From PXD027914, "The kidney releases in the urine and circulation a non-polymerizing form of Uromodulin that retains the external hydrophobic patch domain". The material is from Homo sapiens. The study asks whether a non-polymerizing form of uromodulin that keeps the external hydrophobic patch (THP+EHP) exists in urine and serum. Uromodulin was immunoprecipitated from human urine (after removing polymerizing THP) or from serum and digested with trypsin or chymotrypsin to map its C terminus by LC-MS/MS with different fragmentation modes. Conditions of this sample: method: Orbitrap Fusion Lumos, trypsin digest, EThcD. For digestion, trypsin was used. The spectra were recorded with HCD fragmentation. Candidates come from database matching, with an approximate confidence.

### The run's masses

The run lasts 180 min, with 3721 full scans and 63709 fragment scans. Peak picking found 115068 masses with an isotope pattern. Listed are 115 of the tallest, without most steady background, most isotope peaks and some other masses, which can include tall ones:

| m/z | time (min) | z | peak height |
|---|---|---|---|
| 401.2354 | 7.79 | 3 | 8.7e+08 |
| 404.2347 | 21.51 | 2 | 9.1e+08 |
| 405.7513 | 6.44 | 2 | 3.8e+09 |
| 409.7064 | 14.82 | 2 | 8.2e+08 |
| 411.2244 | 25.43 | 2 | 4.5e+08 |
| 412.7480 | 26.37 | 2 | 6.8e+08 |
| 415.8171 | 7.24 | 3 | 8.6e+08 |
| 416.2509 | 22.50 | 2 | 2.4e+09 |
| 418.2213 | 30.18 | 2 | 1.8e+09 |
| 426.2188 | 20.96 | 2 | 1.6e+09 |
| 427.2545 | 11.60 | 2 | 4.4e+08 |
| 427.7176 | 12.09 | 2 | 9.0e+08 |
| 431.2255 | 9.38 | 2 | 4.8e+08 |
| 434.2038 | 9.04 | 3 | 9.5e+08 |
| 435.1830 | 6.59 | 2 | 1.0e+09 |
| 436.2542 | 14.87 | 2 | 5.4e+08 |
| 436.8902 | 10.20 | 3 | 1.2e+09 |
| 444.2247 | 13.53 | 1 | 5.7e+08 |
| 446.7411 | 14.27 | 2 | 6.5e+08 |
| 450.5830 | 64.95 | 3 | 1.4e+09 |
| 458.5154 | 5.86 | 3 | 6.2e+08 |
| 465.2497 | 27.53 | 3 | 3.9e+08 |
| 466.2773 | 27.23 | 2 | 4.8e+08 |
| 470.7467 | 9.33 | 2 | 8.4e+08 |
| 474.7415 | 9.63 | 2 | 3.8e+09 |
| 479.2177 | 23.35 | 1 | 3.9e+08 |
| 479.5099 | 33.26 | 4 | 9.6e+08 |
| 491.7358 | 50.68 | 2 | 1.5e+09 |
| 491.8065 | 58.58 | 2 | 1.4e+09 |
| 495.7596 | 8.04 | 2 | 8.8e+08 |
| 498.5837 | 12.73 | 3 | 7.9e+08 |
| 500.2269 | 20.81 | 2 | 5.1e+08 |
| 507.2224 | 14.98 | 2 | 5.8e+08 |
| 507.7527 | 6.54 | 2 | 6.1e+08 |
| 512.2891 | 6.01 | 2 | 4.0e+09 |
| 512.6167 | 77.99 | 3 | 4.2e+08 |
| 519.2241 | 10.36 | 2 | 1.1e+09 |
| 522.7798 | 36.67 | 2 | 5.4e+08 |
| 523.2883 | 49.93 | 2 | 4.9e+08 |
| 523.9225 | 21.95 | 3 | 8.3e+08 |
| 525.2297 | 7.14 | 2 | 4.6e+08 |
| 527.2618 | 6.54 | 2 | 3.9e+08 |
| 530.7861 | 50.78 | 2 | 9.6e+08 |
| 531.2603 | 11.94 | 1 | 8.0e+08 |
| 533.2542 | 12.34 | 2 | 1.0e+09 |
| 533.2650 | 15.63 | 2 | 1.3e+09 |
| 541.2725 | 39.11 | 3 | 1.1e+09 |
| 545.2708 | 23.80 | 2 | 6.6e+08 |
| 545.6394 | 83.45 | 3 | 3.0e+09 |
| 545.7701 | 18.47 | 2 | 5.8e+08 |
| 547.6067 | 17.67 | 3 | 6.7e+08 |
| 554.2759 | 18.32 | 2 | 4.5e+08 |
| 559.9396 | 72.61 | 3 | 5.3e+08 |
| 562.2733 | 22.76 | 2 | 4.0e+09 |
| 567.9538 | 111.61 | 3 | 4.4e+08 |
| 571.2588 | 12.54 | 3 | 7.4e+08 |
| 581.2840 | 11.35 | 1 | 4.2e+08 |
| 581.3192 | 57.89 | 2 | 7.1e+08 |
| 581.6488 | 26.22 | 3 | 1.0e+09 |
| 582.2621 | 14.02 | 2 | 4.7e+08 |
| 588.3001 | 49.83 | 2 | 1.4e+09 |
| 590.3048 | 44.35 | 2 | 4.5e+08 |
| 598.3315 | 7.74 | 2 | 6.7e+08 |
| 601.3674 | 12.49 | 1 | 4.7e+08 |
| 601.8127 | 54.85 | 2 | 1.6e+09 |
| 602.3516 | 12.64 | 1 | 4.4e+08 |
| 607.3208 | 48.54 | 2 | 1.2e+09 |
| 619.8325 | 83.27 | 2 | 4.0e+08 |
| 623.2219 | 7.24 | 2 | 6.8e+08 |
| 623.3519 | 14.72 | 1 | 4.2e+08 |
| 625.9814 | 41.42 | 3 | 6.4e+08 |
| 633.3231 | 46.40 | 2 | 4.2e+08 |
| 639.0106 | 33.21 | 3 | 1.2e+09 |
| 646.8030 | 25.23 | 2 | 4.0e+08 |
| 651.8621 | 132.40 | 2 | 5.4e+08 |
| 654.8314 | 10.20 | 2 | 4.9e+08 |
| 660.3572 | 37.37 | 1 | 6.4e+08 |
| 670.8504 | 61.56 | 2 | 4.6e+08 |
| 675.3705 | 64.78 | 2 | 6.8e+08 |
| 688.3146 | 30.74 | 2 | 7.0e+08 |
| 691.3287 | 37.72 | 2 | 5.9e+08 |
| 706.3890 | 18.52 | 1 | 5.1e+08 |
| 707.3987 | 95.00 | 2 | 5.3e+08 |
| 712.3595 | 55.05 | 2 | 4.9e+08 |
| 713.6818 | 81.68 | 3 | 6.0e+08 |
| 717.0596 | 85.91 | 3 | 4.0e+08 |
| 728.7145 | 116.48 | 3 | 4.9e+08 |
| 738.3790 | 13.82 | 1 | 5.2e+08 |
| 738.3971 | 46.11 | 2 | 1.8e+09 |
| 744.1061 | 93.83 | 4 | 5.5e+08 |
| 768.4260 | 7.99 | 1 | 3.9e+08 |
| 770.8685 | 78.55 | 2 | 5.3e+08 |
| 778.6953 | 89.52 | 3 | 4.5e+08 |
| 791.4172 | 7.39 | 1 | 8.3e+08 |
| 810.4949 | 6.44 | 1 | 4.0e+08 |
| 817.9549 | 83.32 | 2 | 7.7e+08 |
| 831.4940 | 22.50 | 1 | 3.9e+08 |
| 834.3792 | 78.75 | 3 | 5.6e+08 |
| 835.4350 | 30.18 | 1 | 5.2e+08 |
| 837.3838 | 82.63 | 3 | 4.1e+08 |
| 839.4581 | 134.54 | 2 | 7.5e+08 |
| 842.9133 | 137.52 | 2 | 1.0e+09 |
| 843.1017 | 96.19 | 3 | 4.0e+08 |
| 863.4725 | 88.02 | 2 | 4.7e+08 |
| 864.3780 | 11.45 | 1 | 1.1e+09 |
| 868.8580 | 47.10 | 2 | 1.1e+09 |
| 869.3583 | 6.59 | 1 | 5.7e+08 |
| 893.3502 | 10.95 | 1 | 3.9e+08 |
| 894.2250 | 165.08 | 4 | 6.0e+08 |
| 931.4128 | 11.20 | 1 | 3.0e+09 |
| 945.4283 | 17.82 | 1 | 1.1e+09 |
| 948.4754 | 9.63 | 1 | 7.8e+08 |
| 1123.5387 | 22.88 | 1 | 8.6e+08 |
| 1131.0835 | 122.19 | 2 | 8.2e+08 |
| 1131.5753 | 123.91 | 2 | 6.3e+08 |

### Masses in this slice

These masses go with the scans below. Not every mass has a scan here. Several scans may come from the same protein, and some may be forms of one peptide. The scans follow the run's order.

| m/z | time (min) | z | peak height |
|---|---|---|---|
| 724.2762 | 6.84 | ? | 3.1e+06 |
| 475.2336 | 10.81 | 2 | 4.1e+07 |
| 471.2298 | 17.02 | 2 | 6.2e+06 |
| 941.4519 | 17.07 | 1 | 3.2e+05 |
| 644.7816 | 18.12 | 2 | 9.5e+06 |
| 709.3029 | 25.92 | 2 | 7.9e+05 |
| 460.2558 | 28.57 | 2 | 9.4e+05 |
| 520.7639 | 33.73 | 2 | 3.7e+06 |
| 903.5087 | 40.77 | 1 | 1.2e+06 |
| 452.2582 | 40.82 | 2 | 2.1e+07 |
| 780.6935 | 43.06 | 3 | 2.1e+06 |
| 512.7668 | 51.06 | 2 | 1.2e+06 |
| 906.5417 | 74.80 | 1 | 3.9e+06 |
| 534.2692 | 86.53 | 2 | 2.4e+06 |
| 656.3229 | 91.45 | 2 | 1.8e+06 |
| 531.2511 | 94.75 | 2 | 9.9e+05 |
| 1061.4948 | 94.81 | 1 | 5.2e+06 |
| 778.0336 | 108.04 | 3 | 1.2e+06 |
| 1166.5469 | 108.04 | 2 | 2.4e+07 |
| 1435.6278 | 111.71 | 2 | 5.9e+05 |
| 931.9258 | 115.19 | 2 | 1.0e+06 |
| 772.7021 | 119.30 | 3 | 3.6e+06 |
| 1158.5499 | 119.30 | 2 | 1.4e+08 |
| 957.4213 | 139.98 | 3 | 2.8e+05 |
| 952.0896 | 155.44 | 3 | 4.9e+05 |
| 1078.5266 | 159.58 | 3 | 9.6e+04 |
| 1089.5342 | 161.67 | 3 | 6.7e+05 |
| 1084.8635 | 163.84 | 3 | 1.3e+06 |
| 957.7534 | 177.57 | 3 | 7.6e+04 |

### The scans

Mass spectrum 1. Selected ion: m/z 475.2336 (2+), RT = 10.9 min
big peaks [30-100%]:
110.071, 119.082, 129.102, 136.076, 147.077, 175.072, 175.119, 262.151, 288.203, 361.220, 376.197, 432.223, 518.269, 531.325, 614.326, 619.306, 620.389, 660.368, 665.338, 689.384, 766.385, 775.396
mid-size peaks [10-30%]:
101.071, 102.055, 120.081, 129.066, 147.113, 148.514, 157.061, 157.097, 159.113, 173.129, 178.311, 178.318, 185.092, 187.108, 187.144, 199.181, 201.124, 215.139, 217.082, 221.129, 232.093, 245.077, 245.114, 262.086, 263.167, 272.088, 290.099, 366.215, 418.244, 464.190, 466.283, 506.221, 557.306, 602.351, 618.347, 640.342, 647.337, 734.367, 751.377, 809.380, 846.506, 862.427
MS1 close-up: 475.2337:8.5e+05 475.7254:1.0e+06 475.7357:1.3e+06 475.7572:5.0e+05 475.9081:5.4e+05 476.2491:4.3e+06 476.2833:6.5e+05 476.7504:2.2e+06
Annotated peaks: 175.12 y1, 262.15 y2, 506.22 y4, 619.31 y5, 862.43 y8, 232.09 b3
Best match: SGSVIDQ[+0.9840]SR
Conf.: 60%
Other possibilities: SSGVIDQ[+0.9840]SR, probability 25%; other, probability 15%
Two adjacent residues could be the other way round.
Protein: Uromodulin (UMOD, P07911), if the peptide is right

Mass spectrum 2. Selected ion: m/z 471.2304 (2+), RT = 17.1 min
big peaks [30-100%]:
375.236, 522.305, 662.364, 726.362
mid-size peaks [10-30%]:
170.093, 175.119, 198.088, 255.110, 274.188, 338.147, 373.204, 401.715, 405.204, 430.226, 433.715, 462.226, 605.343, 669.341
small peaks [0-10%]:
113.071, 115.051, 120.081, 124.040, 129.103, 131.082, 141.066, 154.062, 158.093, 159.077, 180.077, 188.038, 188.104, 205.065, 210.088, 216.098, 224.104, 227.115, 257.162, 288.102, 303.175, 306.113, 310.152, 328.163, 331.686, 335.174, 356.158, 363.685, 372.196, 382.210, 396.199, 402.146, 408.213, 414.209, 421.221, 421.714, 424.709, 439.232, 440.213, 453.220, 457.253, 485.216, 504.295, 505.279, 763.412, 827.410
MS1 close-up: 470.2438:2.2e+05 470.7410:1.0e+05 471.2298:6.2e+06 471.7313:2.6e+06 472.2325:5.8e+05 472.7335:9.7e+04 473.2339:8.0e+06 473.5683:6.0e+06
Annotated peaks: 175.12 y1, 274.19 y2, 375.24 y3, 522.31 y4, 669.34 y5, 335.17 y5^2, 726.36 y6, 363.69 y6^2, 827.41 y7, 414.21 y7^2, 115.05 b2, 216.10 b3, 158.09 y1-NH3, 257.16 y2-NH3, 504.30 y4-H2O, 505.28 y4-NH3, 605.34 y5-CH4SO, 303.18 y5-CH4SO^2, 662.36 y6-CH4SO, 331.69 y6-CH4SO^2, 763.41 y7-CH4SO, 382.21 y7-CH4SO^2, 405.20 y7-H2O^2, 433.72 y8-H2O^2, 198.09 b3-H2O, 255.11 b4-H2O, 356.16 b5-CH4SO, 402.15 b5-H2O, 188.10 a3, 439.23 precursor-CH4SO^2, 462.23 precursor-H2O^2, 131.08 int(GT-CO), 141.07 int(GT-H2O), 159.08 int(GT), 205.07 int(GM[+15.9949]), 288.10 int(TGM[+15.9949]-H2O), 306.11 int(TGM[+15.9949]), 120.08 imm(F)
Best match: GGTGM[+15.9949]FTVR
Conf.: 99%
Protein: Uromodulin (UMOD, P07911)

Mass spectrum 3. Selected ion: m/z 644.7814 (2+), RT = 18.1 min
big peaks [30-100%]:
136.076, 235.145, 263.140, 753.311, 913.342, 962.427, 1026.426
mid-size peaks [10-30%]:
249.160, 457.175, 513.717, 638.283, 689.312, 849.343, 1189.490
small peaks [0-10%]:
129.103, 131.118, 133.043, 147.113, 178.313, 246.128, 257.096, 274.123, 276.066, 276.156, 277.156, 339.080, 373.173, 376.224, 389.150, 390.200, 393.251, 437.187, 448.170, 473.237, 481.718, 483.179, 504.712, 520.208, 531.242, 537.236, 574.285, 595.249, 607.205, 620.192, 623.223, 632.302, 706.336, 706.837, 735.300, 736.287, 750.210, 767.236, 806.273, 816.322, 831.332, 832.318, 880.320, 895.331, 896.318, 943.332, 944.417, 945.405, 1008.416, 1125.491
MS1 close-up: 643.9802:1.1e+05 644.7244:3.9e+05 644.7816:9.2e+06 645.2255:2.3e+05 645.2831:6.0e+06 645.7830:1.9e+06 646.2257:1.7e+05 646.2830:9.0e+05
Annotated peaks: 147.11 y1, 276.16 y2, 390.20 y3, 537.24 y4, 638.28 y5, 753.31 y6, 913.34 y7, 457.18 y7^2, 1026.43 y8, 513.72 y8^2, 1189.49 y9, 595.25 y9^2, 263.14 b2, 376.22 b3, 129.10 y1-H2O, 373.17 y3-NH3, 473.24 y4-CH4SO, 520.21 y4-NH3, 574.29 y5-CH4SO, 689.31 y6-CH4SO, 735.30 y6-H2O, 736.29 y6-NH3, 849.34 y7-CH4SO, 895.33 y7-H2O, 896.32 y7-NH3, 448.17 y7-H2O^2, 962.43 y8-CH4SO, 1008.42 y8-H2O, 481.72 y8-CH4SO^2, 504.71 y8-H2O^2, 1125.49 y9-CH4SO, 235.15 a2, 246.13 int(LC[+57.0215]-CO), 249.16 int(YL-CO), 274.12 int(LC[+57.0215]), 276.07 int(C[+57.0215]D), 277.16 int(YL), 389.15 int(LC[+57.0215]D), 437.19 int(YLC[+57.0215]), 133.04 imm(C(cam)), 136.08 imm(Y)
Best match: VYLC[+57.0215]DTM[+15.9949]NEK
Conf.: 99%
Protein: Uromodulin (UMOD, P07911)

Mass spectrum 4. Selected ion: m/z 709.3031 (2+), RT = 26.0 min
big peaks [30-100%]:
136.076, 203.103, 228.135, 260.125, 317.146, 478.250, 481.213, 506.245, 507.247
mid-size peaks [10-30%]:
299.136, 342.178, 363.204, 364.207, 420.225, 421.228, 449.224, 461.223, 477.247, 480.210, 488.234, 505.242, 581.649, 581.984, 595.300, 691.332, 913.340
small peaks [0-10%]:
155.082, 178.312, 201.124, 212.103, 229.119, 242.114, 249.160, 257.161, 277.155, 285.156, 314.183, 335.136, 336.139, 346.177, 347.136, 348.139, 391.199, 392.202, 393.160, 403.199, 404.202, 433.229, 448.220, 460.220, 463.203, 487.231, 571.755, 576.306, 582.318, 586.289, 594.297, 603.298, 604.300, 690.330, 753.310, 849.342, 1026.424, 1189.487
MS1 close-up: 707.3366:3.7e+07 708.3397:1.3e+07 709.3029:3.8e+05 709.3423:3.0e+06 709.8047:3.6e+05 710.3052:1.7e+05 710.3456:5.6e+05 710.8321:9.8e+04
Annotated peaks: 753.31 y6, 913.34 y7, 1026.42 y8, 1189.49 y9, 229.12 b2, 849.34 y7-CH4SO, 201.12 a2, 136.08 imm(Y)
Best match: EVYLC[+57.0215]DTM[+15.9949]NEK
Conf.: 45%
Other possibilities: other, probability 55%
Protein: Uromodulin (UMOD, P07911), if the peptide is right

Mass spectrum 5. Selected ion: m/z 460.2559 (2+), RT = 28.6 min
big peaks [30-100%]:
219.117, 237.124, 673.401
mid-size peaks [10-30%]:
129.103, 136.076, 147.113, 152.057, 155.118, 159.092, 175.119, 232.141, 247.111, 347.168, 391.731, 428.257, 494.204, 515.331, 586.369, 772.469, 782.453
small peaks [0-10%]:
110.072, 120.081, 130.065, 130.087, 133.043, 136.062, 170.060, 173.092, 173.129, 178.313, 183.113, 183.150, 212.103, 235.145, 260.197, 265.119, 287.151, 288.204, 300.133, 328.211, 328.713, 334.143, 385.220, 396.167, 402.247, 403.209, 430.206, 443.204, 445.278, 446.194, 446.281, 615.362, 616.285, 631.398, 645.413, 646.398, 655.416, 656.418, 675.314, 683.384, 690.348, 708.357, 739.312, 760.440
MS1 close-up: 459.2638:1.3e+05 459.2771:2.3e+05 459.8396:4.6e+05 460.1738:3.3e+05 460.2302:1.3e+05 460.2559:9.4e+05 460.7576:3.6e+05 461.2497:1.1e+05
Annotated peaks: 175.12 y1, 288.20 y2, 402.25 y3, 515.33 y4, 586.37 y5, 673.40 y6, 772.47 y7, 247.11 b2, 334.14 b3, 385.22 y3-NH3, 183.11 b2-CH4SO, 219.12 a2, 428.26 precursor-CH4SO^2
Best match: M[+15.9949]VSALNIR
Conf.: 99%
Protein: Uromodulin (UMOD, P07911)

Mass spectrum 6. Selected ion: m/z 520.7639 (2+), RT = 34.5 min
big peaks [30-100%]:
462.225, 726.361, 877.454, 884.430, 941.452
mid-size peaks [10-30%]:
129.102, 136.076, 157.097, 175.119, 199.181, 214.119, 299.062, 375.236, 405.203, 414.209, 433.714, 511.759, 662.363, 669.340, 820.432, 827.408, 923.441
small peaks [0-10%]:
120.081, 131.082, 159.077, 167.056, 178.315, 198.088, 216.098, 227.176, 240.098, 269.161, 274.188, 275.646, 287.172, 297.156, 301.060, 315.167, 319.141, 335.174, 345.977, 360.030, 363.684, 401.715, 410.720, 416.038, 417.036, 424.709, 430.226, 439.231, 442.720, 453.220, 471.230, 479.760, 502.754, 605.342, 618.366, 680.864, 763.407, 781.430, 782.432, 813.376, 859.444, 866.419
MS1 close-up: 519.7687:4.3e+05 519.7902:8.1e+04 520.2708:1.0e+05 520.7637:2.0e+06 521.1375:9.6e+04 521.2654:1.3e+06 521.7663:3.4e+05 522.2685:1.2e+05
Relative to scan 2, this peptide measures about 99.07 Da heavier. Shared peaks include scan 2's y2, y3, y5, y5^2, y6, y6^2, y7 and y7^2. Shifted by that mass: that scan's b2 to 214.12 (b3 here), b3 to 315.17 (b4 here).
Annotated peaks: 175.12 y1, 274.19 y2, 375.24 y3, 669.34 y5, 335.17 y5^2, 726.36 y6, 363.68 y6^2, 827.41 y7, 414.21 y7^2, 884.43 y8, 442.72 y8^2, 941.45 y9, 471.23 y9^2, 157.10 b2, 214.12 b3, 315.17 b4, 605.34 y5-CH4SO, 662.36 y6-CH4SO, 763.41 y7-CH4SO, 405.20 y7-H2O^2, 820.43 y8-CH4SO, 410.72 y8-CH4SO^2, 433.71 y8-H2O^2, 877.45 y9-CH4SO, 923.44 y9-H2O, 439.23 y9-CH4SO^2, 462.23 y9-H2O^2, 297.16 b4-H2O, 129.10 a2, 287.17 a4, 511.76 precursor-H2O^2, 131.08 int(GT-CO), 159.08 int(GT), 198.09 int(GGT-H2O), 216.10 int(GGT), 120.08 imm(F)
Best match: VGGTGM[+15.9949]FTVR
Conf.: 99%
Protein: Uromodulin (UMOD, P07911)

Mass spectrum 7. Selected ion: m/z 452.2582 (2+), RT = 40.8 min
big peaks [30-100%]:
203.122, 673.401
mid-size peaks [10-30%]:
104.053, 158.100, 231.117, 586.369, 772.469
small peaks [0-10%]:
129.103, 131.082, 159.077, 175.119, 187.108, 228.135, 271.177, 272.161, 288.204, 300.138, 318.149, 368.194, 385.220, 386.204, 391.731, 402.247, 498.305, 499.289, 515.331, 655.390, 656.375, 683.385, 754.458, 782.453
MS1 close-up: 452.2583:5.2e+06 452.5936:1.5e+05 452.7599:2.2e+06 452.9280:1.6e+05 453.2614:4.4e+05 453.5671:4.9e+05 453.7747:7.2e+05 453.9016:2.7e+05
Relative to scan 5, this peptide measures about 16.00 Da lighter. Shared peaks include scan 5's y1, y2, y3, y4, y5, y6 and y7. Shifted by that mass: scan 5's b2 to 231.12, b3 to 318.15.
Annotated peaks: 175.12 y1, 288.20 y2, 402.25 y3, 515.33 y4, 586.37 y5, 673.40 y6, 772.47 y7, 231.12 b2, 318.15 b3, 271.18 y2-NH3, 385.22 y3-NH3, 498.31 y4-NH3, 655.39 y6-H2O, 656.38 y6-NH3, 754.46 y7-H2O, 300.14 b3-H2O, 203.12 a2, 131.08 int(SA-CO), 159.08 int(SA), 187.11 int(VS), 228.14 int(LN), 272.16 int(SAL), 386.20 int(SALN), 104.05 imm(M)
Best match: MVSALNIR
Conf.: 99%
Protein: Uromodulin (UMOD, P07911)

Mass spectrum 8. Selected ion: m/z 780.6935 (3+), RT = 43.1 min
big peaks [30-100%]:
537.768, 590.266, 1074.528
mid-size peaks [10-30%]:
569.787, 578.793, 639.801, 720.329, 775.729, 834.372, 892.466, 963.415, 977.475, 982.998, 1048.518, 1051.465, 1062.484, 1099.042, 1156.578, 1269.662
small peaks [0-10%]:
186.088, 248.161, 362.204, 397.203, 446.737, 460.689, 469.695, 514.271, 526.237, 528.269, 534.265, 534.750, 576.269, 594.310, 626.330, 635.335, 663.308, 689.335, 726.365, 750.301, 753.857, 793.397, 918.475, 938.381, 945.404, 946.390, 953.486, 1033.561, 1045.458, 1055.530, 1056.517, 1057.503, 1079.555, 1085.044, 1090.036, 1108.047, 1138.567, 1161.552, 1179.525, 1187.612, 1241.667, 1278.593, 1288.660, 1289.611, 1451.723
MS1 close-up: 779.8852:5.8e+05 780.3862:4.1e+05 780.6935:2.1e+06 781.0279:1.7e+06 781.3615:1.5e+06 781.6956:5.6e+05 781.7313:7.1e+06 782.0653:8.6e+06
Annotated peaks: 534.27 y5, 663.31 y6, 720.33 y7, 834.37 y8, 963.42 y9, 1062.48 y10, 1161.55 y11, 1289.61 y12, 1099.04 y20^2, 750.30 b6, 938.38 b8, 469.70 b8^2, 1051.47 b9, 526.24 b9^2, 1179.53 b10, 590.27 b10^2, 1278.59 b11, 639.80 b11^2, 689.34 b12^2, 753.86 b13^2, 945.40 y9-H2O, 946.39 y9-NH3, 1045.46 y10-NH3, 1090.04 y20-H2O^2, 460.69 b8-H2O^2
Best match: C[+39.9949]PHTRDSTIQVVENGESSQGR
Conf.: 85%
Other possibilities: other, probability 15%
Protein: Uromodulin (UMOD, P07911)

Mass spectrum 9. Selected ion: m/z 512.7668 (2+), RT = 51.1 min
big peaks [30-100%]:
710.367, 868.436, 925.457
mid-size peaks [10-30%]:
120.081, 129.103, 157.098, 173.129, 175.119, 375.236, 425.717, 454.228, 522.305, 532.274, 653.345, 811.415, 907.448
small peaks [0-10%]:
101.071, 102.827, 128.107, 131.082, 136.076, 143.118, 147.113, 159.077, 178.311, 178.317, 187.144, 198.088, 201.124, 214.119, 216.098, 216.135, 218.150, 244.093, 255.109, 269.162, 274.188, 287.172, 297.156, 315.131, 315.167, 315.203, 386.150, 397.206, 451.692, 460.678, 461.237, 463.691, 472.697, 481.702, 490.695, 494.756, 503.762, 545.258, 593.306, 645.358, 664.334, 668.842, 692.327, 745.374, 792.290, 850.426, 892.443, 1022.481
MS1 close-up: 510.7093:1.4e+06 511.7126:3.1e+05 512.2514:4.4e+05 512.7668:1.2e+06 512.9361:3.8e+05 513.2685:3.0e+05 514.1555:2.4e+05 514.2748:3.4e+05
Against scan 6, the neutral mass is about 15.99 Da lighter. Recurring here: that scan's b2, b3, b4, y1, y2 and y3. Shifted by that mass: scan 6's y5 to 653.35, y6 to 710.37, y7 to 811.42, y8 to 868.44, y9 to 925.46.
Annotated peaks: 175.12 y1, 274.19 y2, 375.24 y3, 522.31 y4, 653.35 y5, 710.37 y6, 811.42 y7, 868.44 y8, 925.46 y9, 157.10 b2, 214.12 b3, 315.17 b4, 397.21 y7-H2O^2, 425.72 y8-H2O^2, 907.45 y9-H2O, 454.23 y9-H2O^2, 297.16 b4-H2O, 129.10 a2, 287.17 a4, 503.76 precursor-H2O^2, 131.08 int(GT-CO), 159.08 int(GT), 173.13 int(TV-CO), 198.09 int(GGT-H2O), 201.12 int(TV), 216.10 int(GGT), 120.08 imm(F)
Best match: VGGTGMFTVR
Conf.: 99%
Protein: Uromodulin (UMOD, P07911)

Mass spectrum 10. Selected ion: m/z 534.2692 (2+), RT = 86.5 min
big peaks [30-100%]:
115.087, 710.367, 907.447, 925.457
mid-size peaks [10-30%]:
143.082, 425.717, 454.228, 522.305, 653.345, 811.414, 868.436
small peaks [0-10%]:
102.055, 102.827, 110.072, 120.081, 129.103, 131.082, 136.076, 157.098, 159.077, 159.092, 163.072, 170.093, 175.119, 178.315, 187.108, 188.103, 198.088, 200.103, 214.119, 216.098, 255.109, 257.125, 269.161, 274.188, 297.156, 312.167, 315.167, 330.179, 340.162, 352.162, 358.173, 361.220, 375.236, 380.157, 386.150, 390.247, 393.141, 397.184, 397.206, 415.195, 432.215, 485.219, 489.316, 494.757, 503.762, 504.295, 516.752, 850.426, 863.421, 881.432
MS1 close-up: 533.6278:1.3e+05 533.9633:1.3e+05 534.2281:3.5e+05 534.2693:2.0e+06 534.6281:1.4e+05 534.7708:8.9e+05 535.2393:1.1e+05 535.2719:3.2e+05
Relative to scan 9, this peptide measures about 43.00 Da heavier. Shared peaks include that scan's y2, y3, y4, y5, y6, y7, y8 and y9. Shifted by that mass: that scan's b2 to 200.10, b3 to 257.13, b4 to 358.17.
Annotated peaks: 175.12 y1, 274.19 y2, 375.24 y3, 522.31 y4, 653.35 y5, 710.37 y6, 811.41 y7, 868.44 y8, 925.46 y9, 143.08 b1, 200.10 b2, 257.13 b3, 358.17 b4, 415.20 b5, 504.30 y4-H2O, 397.21 y7-H2O^2, 850.43 y8-H2O, 425.72 y8-H2O^2, 907.45 y9-H2O, 454.23 y9-H2O^2, 340.16 b4-H2O, 397.18 b5-H2O, 115.09 a1, 330.18 a4, 131.08 int(GT-CO), 159.08 int(GT), 198.09 int(GGT-H2O), 216.10 int(GGT), 120.08 imm(F)
Best match: [+43.0058]-VGGTGMFTVR
Conf.: 85%
Other possibilities: other, probability 15%
Protein: Uromodulin (UMOD, P07911)

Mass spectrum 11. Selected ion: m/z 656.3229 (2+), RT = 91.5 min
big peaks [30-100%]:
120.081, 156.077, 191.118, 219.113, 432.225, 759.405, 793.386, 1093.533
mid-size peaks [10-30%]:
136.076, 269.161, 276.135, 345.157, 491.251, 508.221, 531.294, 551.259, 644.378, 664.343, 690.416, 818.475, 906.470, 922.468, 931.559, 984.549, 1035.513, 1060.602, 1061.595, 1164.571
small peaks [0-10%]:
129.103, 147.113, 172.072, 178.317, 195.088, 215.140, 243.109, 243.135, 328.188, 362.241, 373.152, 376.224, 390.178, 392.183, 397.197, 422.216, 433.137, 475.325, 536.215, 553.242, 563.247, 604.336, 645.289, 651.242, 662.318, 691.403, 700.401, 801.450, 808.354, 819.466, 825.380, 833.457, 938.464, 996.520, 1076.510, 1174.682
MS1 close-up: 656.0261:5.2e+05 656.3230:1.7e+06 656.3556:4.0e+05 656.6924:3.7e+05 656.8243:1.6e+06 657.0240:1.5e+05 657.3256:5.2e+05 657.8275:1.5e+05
Annotated peaks: 156.08 y1, 269.16 y2, 432.23 y3, 531.29 y4, 644.38 y5, 759.41 y6, 922.47 y7, 1093.53 y9, 1164.57 y10, 219.11 b2, 276.14 b3, 390.18 b4, 553.24 b5, 1076.51 y9-NH3, 373.15 b4-NH3, 536.22 b5-NH3, 651.24 b6-NH3, 191.12 a2, 172.07 int(GN), 243.11 int(AGN), 328.19 int(DLV), 376.22 int(LVY), 392.18 int(YDL), 491.25 int(YDLV), 120.08 imm(F), 136.08 imm(Y)
Best match: FAGNYDLVYLH
Conf.: 99%
Protein: Uromodulin (UMOD, P07911)

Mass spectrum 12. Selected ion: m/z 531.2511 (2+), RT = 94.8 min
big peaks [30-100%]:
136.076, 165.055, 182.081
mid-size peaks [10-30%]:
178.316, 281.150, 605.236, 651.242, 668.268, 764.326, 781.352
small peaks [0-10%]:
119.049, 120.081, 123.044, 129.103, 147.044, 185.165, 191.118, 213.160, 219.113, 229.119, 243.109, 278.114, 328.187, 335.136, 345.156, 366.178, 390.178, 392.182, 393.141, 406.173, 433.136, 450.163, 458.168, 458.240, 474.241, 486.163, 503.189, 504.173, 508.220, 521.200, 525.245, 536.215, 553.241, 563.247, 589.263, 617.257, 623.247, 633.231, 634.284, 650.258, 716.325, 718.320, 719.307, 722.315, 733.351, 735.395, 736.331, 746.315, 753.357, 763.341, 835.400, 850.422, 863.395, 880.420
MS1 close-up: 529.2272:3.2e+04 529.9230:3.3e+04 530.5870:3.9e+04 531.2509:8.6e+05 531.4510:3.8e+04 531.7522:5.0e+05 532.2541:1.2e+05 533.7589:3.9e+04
Compared with scan 11, this peptide measures about 250.14 Da lighter. Recurring here: scan 11's b2, b4 and b5. Shifted by that mass: that scan's y3 to 182.08 (y1 here), y4 to 281.15 (y2 here).
Annotated peaks: 182.08 y1, 281.15 y2, 219.11 b2, 390.18 b4, 553.24 b5, 668.27 b6, 781.35 b7, 880.42 b8, 536.22 b5-NH3, 650.26 b6-H2O, 651.24 b6-NH3, 763.34 b7-H2O, 764.33 b7-NH3, 863.40 b8-NH3, 191.12 a2, 525.25 a5, 753.36 a7, 185.17 int(LV-CO), 213.16 int(LV), 229.12 int(DL), 243.11 int(AGN), 278.11 int(NY), 328.19 int(DLV), 335.14 int(GNY), 392.18 int(YDL), 393.14 int(NYD), 406.17 int(AGNY), 450.16 int(GNYD), 120.08 imm(F), 136.08 imm(Y)
Best match: FAGNYDLVY
Conf.: 99%
Protein: Uromodulin (UMOD, P07911)

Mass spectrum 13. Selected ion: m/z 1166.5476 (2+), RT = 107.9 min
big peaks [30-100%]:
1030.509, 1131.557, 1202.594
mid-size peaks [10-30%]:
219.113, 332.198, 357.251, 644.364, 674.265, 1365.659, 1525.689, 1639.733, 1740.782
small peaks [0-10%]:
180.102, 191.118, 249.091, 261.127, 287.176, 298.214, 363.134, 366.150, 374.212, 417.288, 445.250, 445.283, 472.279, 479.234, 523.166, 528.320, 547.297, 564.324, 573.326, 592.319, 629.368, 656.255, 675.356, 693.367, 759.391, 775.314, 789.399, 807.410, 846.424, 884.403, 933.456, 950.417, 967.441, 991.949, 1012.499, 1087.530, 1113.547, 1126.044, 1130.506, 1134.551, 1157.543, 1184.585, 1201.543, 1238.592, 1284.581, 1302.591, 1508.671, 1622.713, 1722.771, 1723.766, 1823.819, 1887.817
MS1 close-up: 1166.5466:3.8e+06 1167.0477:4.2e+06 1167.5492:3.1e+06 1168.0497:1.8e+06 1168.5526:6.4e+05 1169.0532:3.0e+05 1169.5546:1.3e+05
Annotated peaks: 357.25 y3, 472.28 y4, 573.33 y5, 644.36 y6, 759.39 y7, 846.42 y8, 933.46 y9, 1030.51 y10, 1131.56 y11, 1202.59 y12, 1365.66 y13, 1525.69 y14, 1639.73 y15, 1740.78 y16, 1887.82 y17, 219.11 b2, 332.20 b3, 445.28 b4, 592.32 b5, 693.37 b6, 807.41 b7, 967.44 b8, 1130.51 b9, 1201.54 b10, 1302.59 b11, 1012.50 y10-H2O, 1113.55 y11-H2O, 1184.59 y12-H2O, 1508.67 y14-NH3, 1622.71 y15-NH3, 1722.77 y16-H2O, 1723.77 y16-NH3, 1823.82 y17-CH4SO, 991.95 y18-H2O^2, 528.32 b5-CH4SO, 629.37 b6-CH4SO, 675.36 b6-H2O, 789.40 b7-H2O, 950.42 b8-NH3, 1238.59 b11-CH4SO, 1284.58 b11-H2O, 191.12 a2, 417.29 a4, 564.32 a5, 1134.55 precursor-CH4SO^2, 1157.54 precursor-H2O^2, 249.09 int(M[+15.9949]T), 261.13 int(LM[+15.9949]), 298.21 int(ALL), 363.13 int(M[+15.9949]TN), 374.21 int(LLM[+15.9949]), 445.25 int(ALLM[+15.9949]), 523.17 int(M[+15.9949]TNC[+57.0215])
Best match: FALLM[+15.9949]TNC[+57.0215]YATPSSN[+0.9840]ATDPLK
Conf.: 99%
Protein: Uromodulin (UMOD, P07911)

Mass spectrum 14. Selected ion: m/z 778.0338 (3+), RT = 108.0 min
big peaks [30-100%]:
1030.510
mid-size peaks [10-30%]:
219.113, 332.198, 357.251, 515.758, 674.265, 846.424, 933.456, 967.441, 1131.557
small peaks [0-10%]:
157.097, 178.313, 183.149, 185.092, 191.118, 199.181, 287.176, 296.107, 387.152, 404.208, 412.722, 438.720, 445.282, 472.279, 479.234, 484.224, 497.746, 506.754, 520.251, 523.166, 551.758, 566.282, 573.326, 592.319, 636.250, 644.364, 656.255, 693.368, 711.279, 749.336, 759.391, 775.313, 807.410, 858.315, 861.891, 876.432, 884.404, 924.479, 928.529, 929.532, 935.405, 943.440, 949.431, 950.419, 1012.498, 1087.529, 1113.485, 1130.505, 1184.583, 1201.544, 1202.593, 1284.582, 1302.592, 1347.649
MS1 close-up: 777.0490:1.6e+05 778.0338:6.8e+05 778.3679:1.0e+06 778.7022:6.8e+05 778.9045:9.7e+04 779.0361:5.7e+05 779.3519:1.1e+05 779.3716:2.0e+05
The same neutral mass as scan 13, in a different charge state and at about the same time. Recurring here: that scan's y5, y6, y7, y8, y9, y10, y11 and y12.
Annotated peaks: 357.25 y3, 472.28 y4, 573.33 y5, 644.36 y6, 759.39 y7, 846.42 y8, 933.46 y9, 1030.51 y10, 515.76 y10^2, 1131.56 y11, 566.28 y11^2, 1202.59 y12, 219.11 b2, 332.20 b3, 445.28 b4, 592.32 b5, 693.37 b6, 807.41 b7, 967.44 b8, 1130.51 b9, 1201.54 b10, 1302.59 b11, 1012.50 y10-H2O, 506.75 y10-H2O^2, 1184.58 y12-H2O, 1347.65 y13-H2O, 861.89 y16-H2O^2, 935.41 y17-H2O^2, 949.43 b8-H2O, 950.42 b8-NH3, 1113.49 b9-NH3, 1284.58 b11-H2O, 191.12 a2, 157.10 int(PS-CO), 185.09 int(PS), 387.15 int(PSSN[+0.9840]), 523.17 int(M[+15.9949]TNC[+57.0215])
Best match: FALLM[+15.9949]TNC[+57.0215]YATPSSN[+0.9840]ATDPLK
Conf.: 99%
Protein: Uromodulin (UMOD, P07911)

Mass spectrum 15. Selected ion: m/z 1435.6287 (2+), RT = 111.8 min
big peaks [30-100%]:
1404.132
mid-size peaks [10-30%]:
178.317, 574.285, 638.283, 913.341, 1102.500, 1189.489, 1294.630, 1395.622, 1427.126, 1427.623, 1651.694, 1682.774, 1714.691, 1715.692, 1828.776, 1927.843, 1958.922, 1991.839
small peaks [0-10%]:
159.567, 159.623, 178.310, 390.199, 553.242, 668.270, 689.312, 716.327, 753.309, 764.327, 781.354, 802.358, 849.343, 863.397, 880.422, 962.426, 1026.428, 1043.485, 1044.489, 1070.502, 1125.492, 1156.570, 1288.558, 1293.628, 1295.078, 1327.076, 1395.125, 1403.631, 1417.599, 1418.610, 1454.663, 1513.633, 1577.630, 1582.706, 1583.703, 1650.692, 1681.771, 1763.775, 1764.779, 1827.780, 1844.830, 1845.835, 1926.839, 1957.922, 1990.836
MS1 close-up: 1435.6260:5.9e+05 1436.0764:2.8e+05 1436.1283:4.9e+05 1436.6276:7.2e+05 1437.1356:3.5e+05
Relative to scan 3, this peptide measures about 1581.69 Da heavier. The peaks in common include scan 3's y3, y5, y6, y7, y8 and y9. Shifted by that mass: that scan's b2 to 1844.83 (b15 here), b3 to 1957.92 (b16 here).
Annotated peaks: 390.20 y3, 638.28 y5, 753.31 y6, 913.34 y7, 1026.43 y8, 1189.49 y9, 1288.56 y10, 1417.60 y11, 1577.63 y12, 1714.69 y13, 1827.78 y14, 1990.84 y15, 553.24 b5, 668.27 b6, 781.35 b7, 880.42 b8, 1043.49 b9, 1156.57 b10, 1293.63 b11, 1582.71 b13, 1681.77 b14, 1844.83 b15, 1957.92 b16, 574.29 y5-CH4SO, 689.31 y6-CH4SO, 962.43 y8-CH4SO, 1125.49 y9-CH4SO, 1513.63 y12-CH4SO, 1650.69 y13-CH4SO, 849.34 y13-NH3^2, 1763.78 y14-CH4SO, 1926.84 y15-CH4SO, 764.33 b7-NH3, 863.40 b8-NH3, 1403.63 precursor-CH4SO^2, 1427.13 precursor-NH3^2, 1044.49 b9 iso1, 1294.63 b11 iso1, 1427.62 precursor-NH3^2 iso1, 1583.70 b13 iso1, 1651.69 y13-CH4SO iso1, 1682.77 b14 iso1, 1715.69 y13 iso1, 1764.78 y14-CH4SO iso1, 1845.84 b15 iso1, 1927.84 y15-CH4SO iso1, 1991.84 y15 iso1
Best match: FAGNYDLVYLHC[+57.0215]EVYLC[+57.0215]DTM[+15.9949]NEK
Conf.: 99%
Protein: Uromodulin (UMOD, P07911)

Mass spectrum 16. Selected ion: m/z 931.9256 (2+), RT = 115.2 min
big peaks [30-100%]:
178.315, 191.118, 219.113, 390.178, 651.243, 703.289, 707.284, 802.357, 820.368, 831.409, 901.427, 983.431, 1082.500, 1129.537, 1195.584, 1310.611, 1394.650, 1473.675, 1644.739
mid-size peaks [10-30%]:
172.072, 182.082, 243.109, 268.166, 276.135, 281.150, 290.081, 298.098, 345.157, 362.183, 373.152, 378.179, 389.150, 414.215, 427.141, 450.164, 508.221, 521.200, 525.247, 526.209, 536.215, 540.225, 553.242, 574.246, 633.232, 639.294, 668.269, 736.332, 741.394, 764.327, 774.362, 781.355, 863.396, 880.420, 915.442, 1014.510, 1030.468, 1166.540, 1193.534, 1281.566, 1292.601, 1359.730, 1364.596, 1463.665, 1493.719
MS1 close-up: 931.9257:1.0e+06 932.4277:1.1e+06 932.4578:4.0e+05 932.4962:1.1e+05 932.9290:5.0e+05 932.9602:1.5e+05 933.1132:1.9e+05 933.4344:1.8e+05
Relative to scan 11, this peptide measures about 551.21 Da heavier. Recurring here: that scan's b2, b3, b4 and b5. Moved by the same mass: scan 11's y1 to 707.28 (y5 here), y2 to 820.37 (y6 here), y3 to 983.43 (y7 here), y4 to 1082.50 (y8 here), y5 to 1195.58 (y9 here).
Annotated peaks: 182.08 y1, 281.15 y2, 707.28 y5, 820.37 y6, 983.43 y7, 1082.50 y8, 1195.58 y9, 1310.61 y10, 1473.68 y11, 1644.74 y13, 219.11 b2, 276.14 b3, 390.18 b4, 553.24 b5, 668.27 b6, 781.36 b7, 880.42 b8, 802.36 y6-H2O, 1292.60 y10-H2O, 373.15 b4-NH3, 536.22 b5-NH3, 651.24 b6-NH3, 764.33 b7-NH3, 863.40 b8-NH3, 191.12 a2, 362.18 a4, 525.25 a5, 172.07 int(GN), 243.11 int(AGN), 290.08 int(C[+57.0215]E), 298.10 int(HC[+57.0215]), 389.15 int(C[+57.0215]EV), 414.22 int(YLH), 427.14 int(HC[+57.0215]E), 450.16 int(GNYD), 526.21 int(HC[+57.0215]EV), 540.23 int(LHC[+57.0215]E), 574.25 int(YLHC[+57.0215])
Best match: FAGNYDLVYLHC[+57.0215]EVY
Conf.: 99%
Protein: Uromodulin (UMOD, P07911)

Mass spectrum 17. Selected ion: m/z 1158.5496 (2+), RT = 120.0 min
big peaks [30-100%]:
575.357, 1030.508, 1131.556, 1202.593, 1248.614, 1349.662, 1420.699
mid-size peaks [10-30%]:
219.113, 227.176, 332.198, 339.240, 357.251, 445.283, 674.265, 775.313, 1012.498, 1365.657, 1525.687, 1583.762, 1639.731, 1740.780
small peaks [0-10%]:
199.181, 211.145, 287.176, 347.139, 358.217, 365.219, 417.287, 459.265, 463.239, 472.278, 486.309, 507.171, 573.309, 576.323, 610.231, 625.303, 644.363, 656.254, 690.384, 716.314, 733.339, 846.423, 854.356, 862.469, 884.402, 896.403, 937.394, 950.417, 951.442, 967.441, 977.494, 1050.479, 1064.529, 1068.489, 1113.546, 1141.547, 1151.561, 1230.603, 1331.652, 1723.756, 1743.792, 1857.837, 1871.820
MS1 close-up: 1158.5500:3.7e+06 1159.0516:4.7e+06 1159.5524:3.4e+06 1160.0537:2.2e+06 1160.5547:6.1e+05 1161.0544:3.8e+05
Relative to scan 14, this peptide measures about 15.99 Da lighter. Recurring here: that scan's b4, y3, y4, y6, y8, y10, y11 and y12. Shifted by that mass: that scan's b5 to 576.32, b8 to 951.44.
Annotated peaks: 357.25 y3, 472.28 y4, 644.36 y6, 846.42 y8, 1030.51 y10, 1131.56 y11, 1202.59 y12, 1365.66 y13, 1525.69 y14, 1639.73 y15, 1740.78 y16, 1871.82 y17, 219.11 b2, 332.20 b3, 445.28 b4, 576.32 b5, 951.44 b8, 1743.79 b16, 339.24 y3-H2O, 1012.50 y10-H2O, 1113.55 y11-H2O, 1723.76 y16-NH3, 417.29 a4, 199.18 int(LL-CO), 211.15 int(PL), 227.18 int(LL), 347.14 int(MTN), 358.22 int(LLM), 459.27 int(LLMT), 507.17 int(MTNC[+57.0215])
Best match: FALLMTNC[+57.0215]YATPSSN[+0.9840]ATDPLK
Conf.: 95%
Protein: Uromodulin (UMOD, P07911)

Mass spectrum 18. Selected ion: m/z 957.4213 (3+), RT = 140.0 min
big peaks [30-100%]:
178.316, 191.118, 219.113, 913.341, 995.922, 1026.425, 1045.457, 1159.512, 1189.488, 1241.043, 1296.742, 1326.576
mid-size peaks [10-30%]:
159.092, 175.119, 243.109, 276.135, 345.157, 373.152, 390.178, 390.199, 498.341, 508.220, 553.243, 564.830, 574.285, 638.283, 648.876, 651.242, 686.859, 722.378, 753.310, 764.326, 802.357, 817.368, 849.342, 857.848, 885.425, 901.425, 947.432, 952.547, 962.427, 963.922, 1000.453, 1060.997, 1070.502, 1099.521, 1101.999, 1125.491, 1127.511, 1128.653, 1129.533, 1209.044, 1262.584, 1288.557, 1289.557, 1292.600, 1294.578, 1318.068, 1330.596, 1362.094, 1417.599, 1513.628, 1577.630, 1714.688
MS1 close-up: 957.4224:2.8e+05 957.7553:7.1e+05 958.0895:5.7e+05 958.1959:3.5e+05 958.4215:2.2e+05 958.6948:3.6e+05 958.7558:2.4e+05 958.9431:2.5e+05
Same neutral mass as scan 15, at another charge, but 28 min later. The peaks in common include that scan's y6, y7, y8, y9, y10, y11, y12 and y13.
Annotated peaks: 390.20 y3, 638.28 y5, 753.31 y6, 913.34 y7, 1026.43 y8, 1189.49 y9, 1288.56 y10, 1417.60 y11, 1577.63 y12, 1714.69 y13, 857.85 y13^2, 995.92 y15^2, 1045.46 y16^2, 1102.00 y17^2, 1159.51 y18^2, 1326.58 y21^2, 1362.09 y22^2, 219.11 b2, 276.14 b3, 390.18 b4, 553.24 b5, 1241.04 b20^2, 574.29 y5-CH4SO, 962.43 y8-CH4SO, 1125.49 y9-CH4SO, 1513.63 y12-CH4SO, 849.34 y13-NH3^2, 963.92 y15-CH4SO^2, 1127.51 y18-CH4SO^2, 1294.58 y21-CH4SO^2, 1318.07 y21-NH3^2, 373.15 b4-NH3, 651.24 b6-NH3, 764.33 b7-NH3, 191.12 a2, 243.11 int(AGN), 1289.56 y10 iso1
Best match: FAGNYDLVYLHC[+57.0215]EVYLC[+57.0215]DTM[+15.9949]NEK
Conf.: 99%
Protein: Uromodulin (UMOD, P07911)

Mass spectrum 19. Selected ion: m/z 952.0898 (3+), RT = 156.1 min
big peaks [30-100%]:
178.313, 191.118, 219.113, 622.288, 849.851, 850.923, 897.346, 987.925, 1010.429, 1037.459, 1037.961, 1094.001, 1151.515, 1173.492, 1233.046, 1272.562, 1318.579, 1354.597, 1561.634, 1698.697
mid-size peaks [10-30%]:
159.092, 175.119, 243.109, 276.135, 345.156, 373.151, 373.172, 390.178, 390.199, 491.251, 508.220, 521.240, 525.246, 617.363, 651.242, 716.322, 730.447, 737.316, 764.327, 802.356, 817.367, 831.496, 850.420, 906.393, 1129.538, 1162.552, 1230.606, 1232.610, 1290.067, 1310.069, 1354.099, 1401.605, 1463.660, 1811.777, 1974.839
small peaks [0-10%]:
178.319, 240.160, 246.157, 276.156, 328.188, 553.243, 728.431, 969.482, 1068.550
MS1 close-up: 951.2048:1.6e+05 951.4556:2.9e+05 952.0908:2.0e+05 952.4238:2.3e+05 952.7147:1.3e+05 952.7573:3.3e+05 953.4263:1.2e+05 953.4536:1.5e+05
Against scan 18, the neutral mass is about 15.99 Da lighter. Recurring here: that scan's b2, b3, b4, b5 and y3. Moved by the same mass, divided by the ion's charge: that scan's b20^2 to 1233.05, y5 to 622.29, y6 to 737.32, y7 to 897.35, y8 to 1010.43.
Annotated peaks: 276.16 y2, 390.20 y3, 521.24 y4, 622.29 y5, 737.32 y6, 897.35 y7, 1010.43 y8, 1173.49 y9, 1272.56 y10, 1401.61 y11, 1561.63 y12, 1698.70 y13, 849.85 y13^2, 1811.78 y14, 906.39 y14^2, 1974.84 y15, 987.93 y15^2, 1037.46 y16^2, 1094.00 y17^2, 1151.52 y18^2, 1318.58 y21^2, 1354.10 y22^2, 219.11 b2, 276.14 b3, 390.18 b4, 553.24 b5, 1233.05 b20^2, 1290.07 b21^2, 373.17 y3-NH3, 1310.07 y21-NH3^2, 373.15 b4-NH3, 651.24 b6-NH3, 764.33 b7-NH3, 191.12 a2, 525.25 a5, 243.11 int(AGN), 328.19 int(DLV), 491.25 int(YDLV), 1037.96 y16^2 iso1, 1354.60 y22^2 iso1
Best match: FAGNYDLVYLHC[+57.0215]EVYLC[+57.0215]DTMNEK
Conf.: 99%
Protein: Uromodulin (UMOD, P07911)

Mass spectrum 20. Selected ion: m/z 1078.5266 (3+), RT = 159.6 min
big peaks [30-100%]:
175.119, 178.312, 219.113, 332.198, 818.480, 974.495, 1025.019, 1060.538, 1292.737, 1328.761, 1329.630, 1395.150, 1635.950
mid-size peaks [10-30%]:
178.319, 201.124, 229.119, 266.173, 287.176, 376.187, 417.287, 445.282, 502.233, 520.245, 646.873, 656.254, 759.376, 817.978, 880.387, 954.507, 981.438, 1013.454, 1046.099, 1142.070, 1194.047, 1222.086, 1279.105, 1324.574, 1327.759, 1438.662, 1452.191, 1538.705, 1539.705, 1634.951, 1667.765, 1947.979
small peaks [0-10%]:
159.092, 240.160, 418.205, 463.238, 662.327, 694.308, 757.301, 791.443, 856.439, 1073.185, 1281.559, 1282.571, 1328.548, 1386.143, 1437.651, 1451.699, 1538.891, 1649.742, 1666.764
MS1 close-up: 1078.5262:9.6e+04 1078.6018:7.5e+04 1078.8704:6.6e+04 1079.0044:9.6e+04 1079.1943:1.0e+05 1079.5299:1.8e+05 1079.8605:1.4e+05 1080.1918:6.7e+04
Compared with scan 17, the neutral mass is about 917.47 Da heavier. The peaks in common include scan 17's b2, b3 and b4. Shifted by that mass: that scan's y10 to 1947.98 (y17 here).
Annotated peaks: 175.12 y1, 418.21 y3, 791.44 y6, 954.51 y7, 1292.74 y10, 646.87 y10^2, 1947.98 y17, 974.50 y17^2, 1025.02 y18^2, 1060.54 y19^2, 1142.07 y20^2, 1279.11 y22^2, 1329.63 y23^2, 1395.15 y24^2, 1451.70 y25^2, 219.11 b2, 332.20 b3, 445.28 b4, 1386.14 y24-H2O^2, 1539.71 b14-H2O, 417.29 a4, 1452.19 y25^2 iso1
Best match: FALLMTNC[+57.0215]YATPSSN[-17.0265]ATDPLKYFIIQDR
Conf.: 65%
Other possibilities: other, probability 35%
Protein: Uromodulin (UMOD, P07911), if the peptide is right

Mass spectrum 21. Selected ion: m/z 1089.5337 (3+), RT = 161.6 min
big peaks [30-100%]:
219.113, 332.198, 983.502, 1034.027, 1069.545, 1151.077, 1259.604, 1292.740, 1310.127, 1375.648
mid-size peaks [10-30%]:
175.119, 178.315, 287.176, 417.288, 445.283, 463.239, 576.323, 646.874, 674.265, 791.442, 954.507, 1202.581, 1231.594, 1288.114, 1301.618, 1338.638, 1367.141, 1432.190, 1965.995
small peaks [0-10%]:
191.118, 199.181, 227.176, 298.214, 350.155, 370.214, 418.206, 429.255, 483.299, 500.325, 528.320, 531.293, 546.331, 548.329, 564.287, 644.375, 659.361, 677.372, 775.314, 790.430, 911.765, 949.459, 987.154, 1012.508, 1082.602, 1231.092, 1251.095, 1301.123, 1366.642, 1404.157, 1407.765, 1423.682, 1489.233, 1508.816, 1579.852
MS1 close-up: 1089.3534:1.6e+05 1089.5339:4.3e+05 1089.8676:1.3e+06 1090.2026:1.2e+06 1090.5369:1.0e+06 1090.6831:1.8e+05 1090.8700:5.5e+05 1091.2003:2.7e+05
Relative to scan 13, the neutral mass is about 934.50 Da heavier. The peaks in common include scan 13's b2, b3 and b4.
Annotated peaks: 175.12 y1, 418.21 y3, 531.29 y4, 644.38 y5, 791.44 y6, 954.51 y7, 1082.60 y8, 1292.74 y10, 646.87 y10^2, 1407.77 y11, 1508.82 y12, 1579.85 y13, 790.43 y13^2, 219.11 b2, 332.20 b3, 445.28 b4, 1489.23 b26^2, 528.32 b5-CH4SO, 191.12 a2, 417.29 a4, 298.21 int(ALL)
Best match: FALLM[+15.9949]TNC[+57.0215]YATPSSNATDPLKYFIIQDR
Conf.: 85%
Other possibilities: FALLMTNC[+57.0215]YATP[+15.9949]SSNATDPLKYFIIQDR, probability 10%
The peaks do not settle the modification site.
Protein: Uromodulin (UMOD, P07911)

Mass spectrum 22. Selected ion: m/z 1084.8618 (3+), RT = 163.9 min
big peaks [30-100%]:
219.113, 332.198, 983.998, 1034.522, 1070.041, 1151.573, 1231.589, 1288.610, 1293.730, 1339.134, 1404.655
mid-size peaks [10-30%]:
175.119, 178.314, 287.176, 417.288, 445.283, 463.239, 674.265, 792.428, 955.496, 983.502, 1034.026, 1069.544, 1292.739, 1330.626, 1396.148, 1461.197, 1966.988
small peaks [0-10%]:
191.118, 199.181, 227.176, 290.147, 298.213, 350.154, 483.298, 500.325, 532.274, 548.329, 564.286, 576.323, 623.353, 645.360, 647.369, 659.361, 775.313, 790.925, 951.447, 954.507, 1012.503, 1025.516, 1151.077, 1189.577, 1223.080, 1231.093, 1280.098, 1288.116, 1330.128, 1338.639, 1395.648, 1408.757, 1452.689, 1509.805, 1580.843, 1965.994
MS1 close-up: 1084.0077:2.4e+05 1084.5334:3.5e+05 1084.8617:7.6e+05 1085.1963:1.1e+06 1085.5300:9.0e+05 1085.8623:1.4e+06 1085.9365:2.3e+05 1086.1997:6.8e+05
Annotated peaks: 175.12 y1, 290.15 y2, 532.27 y4, 645.36 y5, 792.43 y6, 955.50 y7, 1293.73 y10, 647.37 y10^2, 1408.76 y11, 1509.81 y12, 1580.84 y13, 790.93 y13^2, 1965.99 y17, 983.50 y17^2, 1034.03 y18^2, 1069.54 y19^2, 1151.08 y20^2, 1231.09 y21^2, 1288.12 y22^2, 1338.64 y23^2, 219.11 b2, 332.20 b3, 445.28 b4, 576.32 b5, 951.45 b8, 1025.52 y18-NH3^2, 1330.13 y23-NH3^2, 1395.65 y24-NH3^2, 659.36 b6-H2O, 191.12 a2, 417.29 a4, 548.33 a5, 298.21 int(ALL), 984.00 y17^2 iso1, 1034.52 y18^2 iso1, 1070.04 y19^2 iso1, 1151.57 y20^2 iso1, 1231.59 y21^2 iso1, 1288.61 y22^2 iso1, 1330.63 y23-NH3^2 iso1, 1339.13 y23^2 iso1, 1396.15 y24-NH3^2 iso1, 1966.99 y17 iso1
Best match: FALLMTNC[+57.0215]YATPSSNATDPLKYFIIQ[+0.9840]DR at M+1
Conf.: 90%
Protein: Uromodulin (UMOD, P07911)

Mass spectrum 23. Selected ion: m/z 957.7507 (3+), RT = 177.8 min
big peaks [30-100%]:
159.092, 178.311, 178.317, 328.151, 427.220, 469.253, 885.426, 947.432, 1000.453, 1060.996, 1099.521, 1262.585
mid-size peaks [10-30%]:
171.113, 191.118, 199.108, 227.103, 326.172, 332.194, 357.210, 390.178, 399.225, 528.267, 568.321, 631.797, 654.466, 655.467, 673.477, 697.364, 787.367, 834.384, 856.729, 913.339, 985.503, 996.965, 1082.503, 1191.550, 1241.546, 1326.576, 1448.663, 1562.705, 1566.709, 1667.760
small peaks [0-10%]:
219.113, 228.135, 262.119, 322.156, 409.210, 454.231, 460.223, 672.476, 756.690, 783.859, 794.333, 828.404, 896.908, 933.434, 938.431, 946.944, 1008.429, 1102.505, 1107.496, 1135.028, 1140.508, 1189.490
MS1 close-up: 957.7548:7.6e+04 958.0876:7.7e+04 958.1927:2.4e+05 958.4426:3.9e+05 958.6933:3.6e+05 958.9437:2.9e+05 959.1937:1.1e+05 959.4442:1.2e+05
Annotated peaks: none
Best match: unknown

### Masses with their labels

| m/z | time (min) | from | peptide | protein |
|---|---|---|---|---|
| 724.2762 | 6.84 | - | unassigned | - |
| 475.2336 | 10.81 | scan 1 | SGSVIDQ[+0.9840]SR (uncertain) | UMOD, if the peptide is right |
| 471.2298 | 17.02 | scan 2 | GGTGM[+15.9949]FTVR | UMOD |
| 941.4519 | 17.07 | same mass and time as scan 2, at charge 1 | GGTGM[+15.9949]FTVR | UMOD |
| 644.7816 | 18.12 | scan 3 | VYLC[+57.0215]DTM[+15.9949]NEK | UMOD |
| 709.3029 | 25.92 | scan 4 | EVYLC[+57.0215]DTM[+15.9949]NEK (only a guess) | UMOD, if the peptide is right |
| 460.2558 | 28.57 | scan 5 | M[+15.9949]VSALNIR | UMOD |
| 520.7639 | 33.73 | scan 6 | VGGTGM[+15.9949]FTVR | UMOD |
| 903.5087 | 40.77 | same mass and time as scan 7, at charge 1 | MVSALNIR | UMOD |
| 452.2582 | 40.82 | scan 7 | MVSALNIR | UMOD |
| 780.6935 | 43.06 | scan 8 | C[+39.9949]PHTRDSTIQVVENGESSQGR | UMOD |
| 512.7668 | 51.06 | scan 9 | VGGTGMFTVR | UMOD |
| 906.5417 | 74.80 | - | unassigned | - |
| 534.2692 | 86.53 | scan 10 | [+43.0058]-VGGTGMFTVR | UMOD |
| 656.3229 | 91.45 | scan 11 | FAGNYDLVYLH | UMOD |
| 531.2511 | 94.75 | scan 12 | FAGNYDLVY | UMOD |
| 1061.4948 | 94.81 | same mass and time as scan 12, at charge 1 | FAGNYDLVY | UMOD |
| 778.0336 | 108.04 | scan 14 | FALLM[+15.9949]TNC[+57.0215]YATPSSN[+0.9840]ATDPLK | UMOD |
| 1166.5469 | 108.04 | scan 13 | FALLM[+15.9949]TNC[+57.0215]YATPSSN[+0.9840]ATDPLK | UMOD |
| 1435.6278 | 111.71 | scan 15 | FAGNYDLVYLHC[+57.0215]EVYLC[+57.0215]DTM[+15.9949]NEK | UMOD |
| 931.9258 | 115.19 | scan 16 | FAGNYDLVYLHC[+57.0215]EVY | UMOD |
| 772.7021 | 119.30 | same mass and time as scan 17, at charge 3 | FALLMTNC[+57.0215]YATPSSN[+0.9840]ATDPLK | UMOD |
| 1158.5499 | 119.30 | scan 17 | FALLMTNC[+57.0215]YATPSSN[+0.9840]ATDPLK | UMOD |
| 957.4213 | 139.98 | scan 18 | FAGNYDLVYLHC[+57.0215]EVYLC[+57.0215]DTM[+15.9949]NEK | UMOD |
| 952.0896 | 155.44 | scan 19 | FAGNYDLVYLHC[+57.0215]EVYLC[+57.0215]DTMNEK | UMOD |
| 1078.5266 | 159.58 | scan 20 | FALLMTNC[+57.0215]YATPSSN[-17.0265]ATDPLKYFIIQDR (uncertain) | UMOD, if the peptide is right |
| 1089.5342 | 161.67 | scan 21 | FALLM[+15.9949]TNC[+57.0215]YATPSSNATDPLKYFIIQDR (site uncertain) | UMOD |
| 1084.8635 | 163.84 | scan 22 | FALLMTNC[+57.0215]YATPSSNATDPLKYFIIQ[+0.9840]DR at M+1 | UMOD |
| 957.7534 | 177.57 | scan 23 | unassigned | - |

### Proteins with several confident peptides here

- Scans 2, 3, 5, 6, 7, 8, 9, 10, 11, 12, 13, 14, 15, 16, 17, 18, 19, 21 and 22: 11 peptides of Uromodulin (UMOD, P07911). These scans cover residues 442-459, 499-547 and 555-577 of its 640 residues. Scans 1, 4 and 20 may belong here too.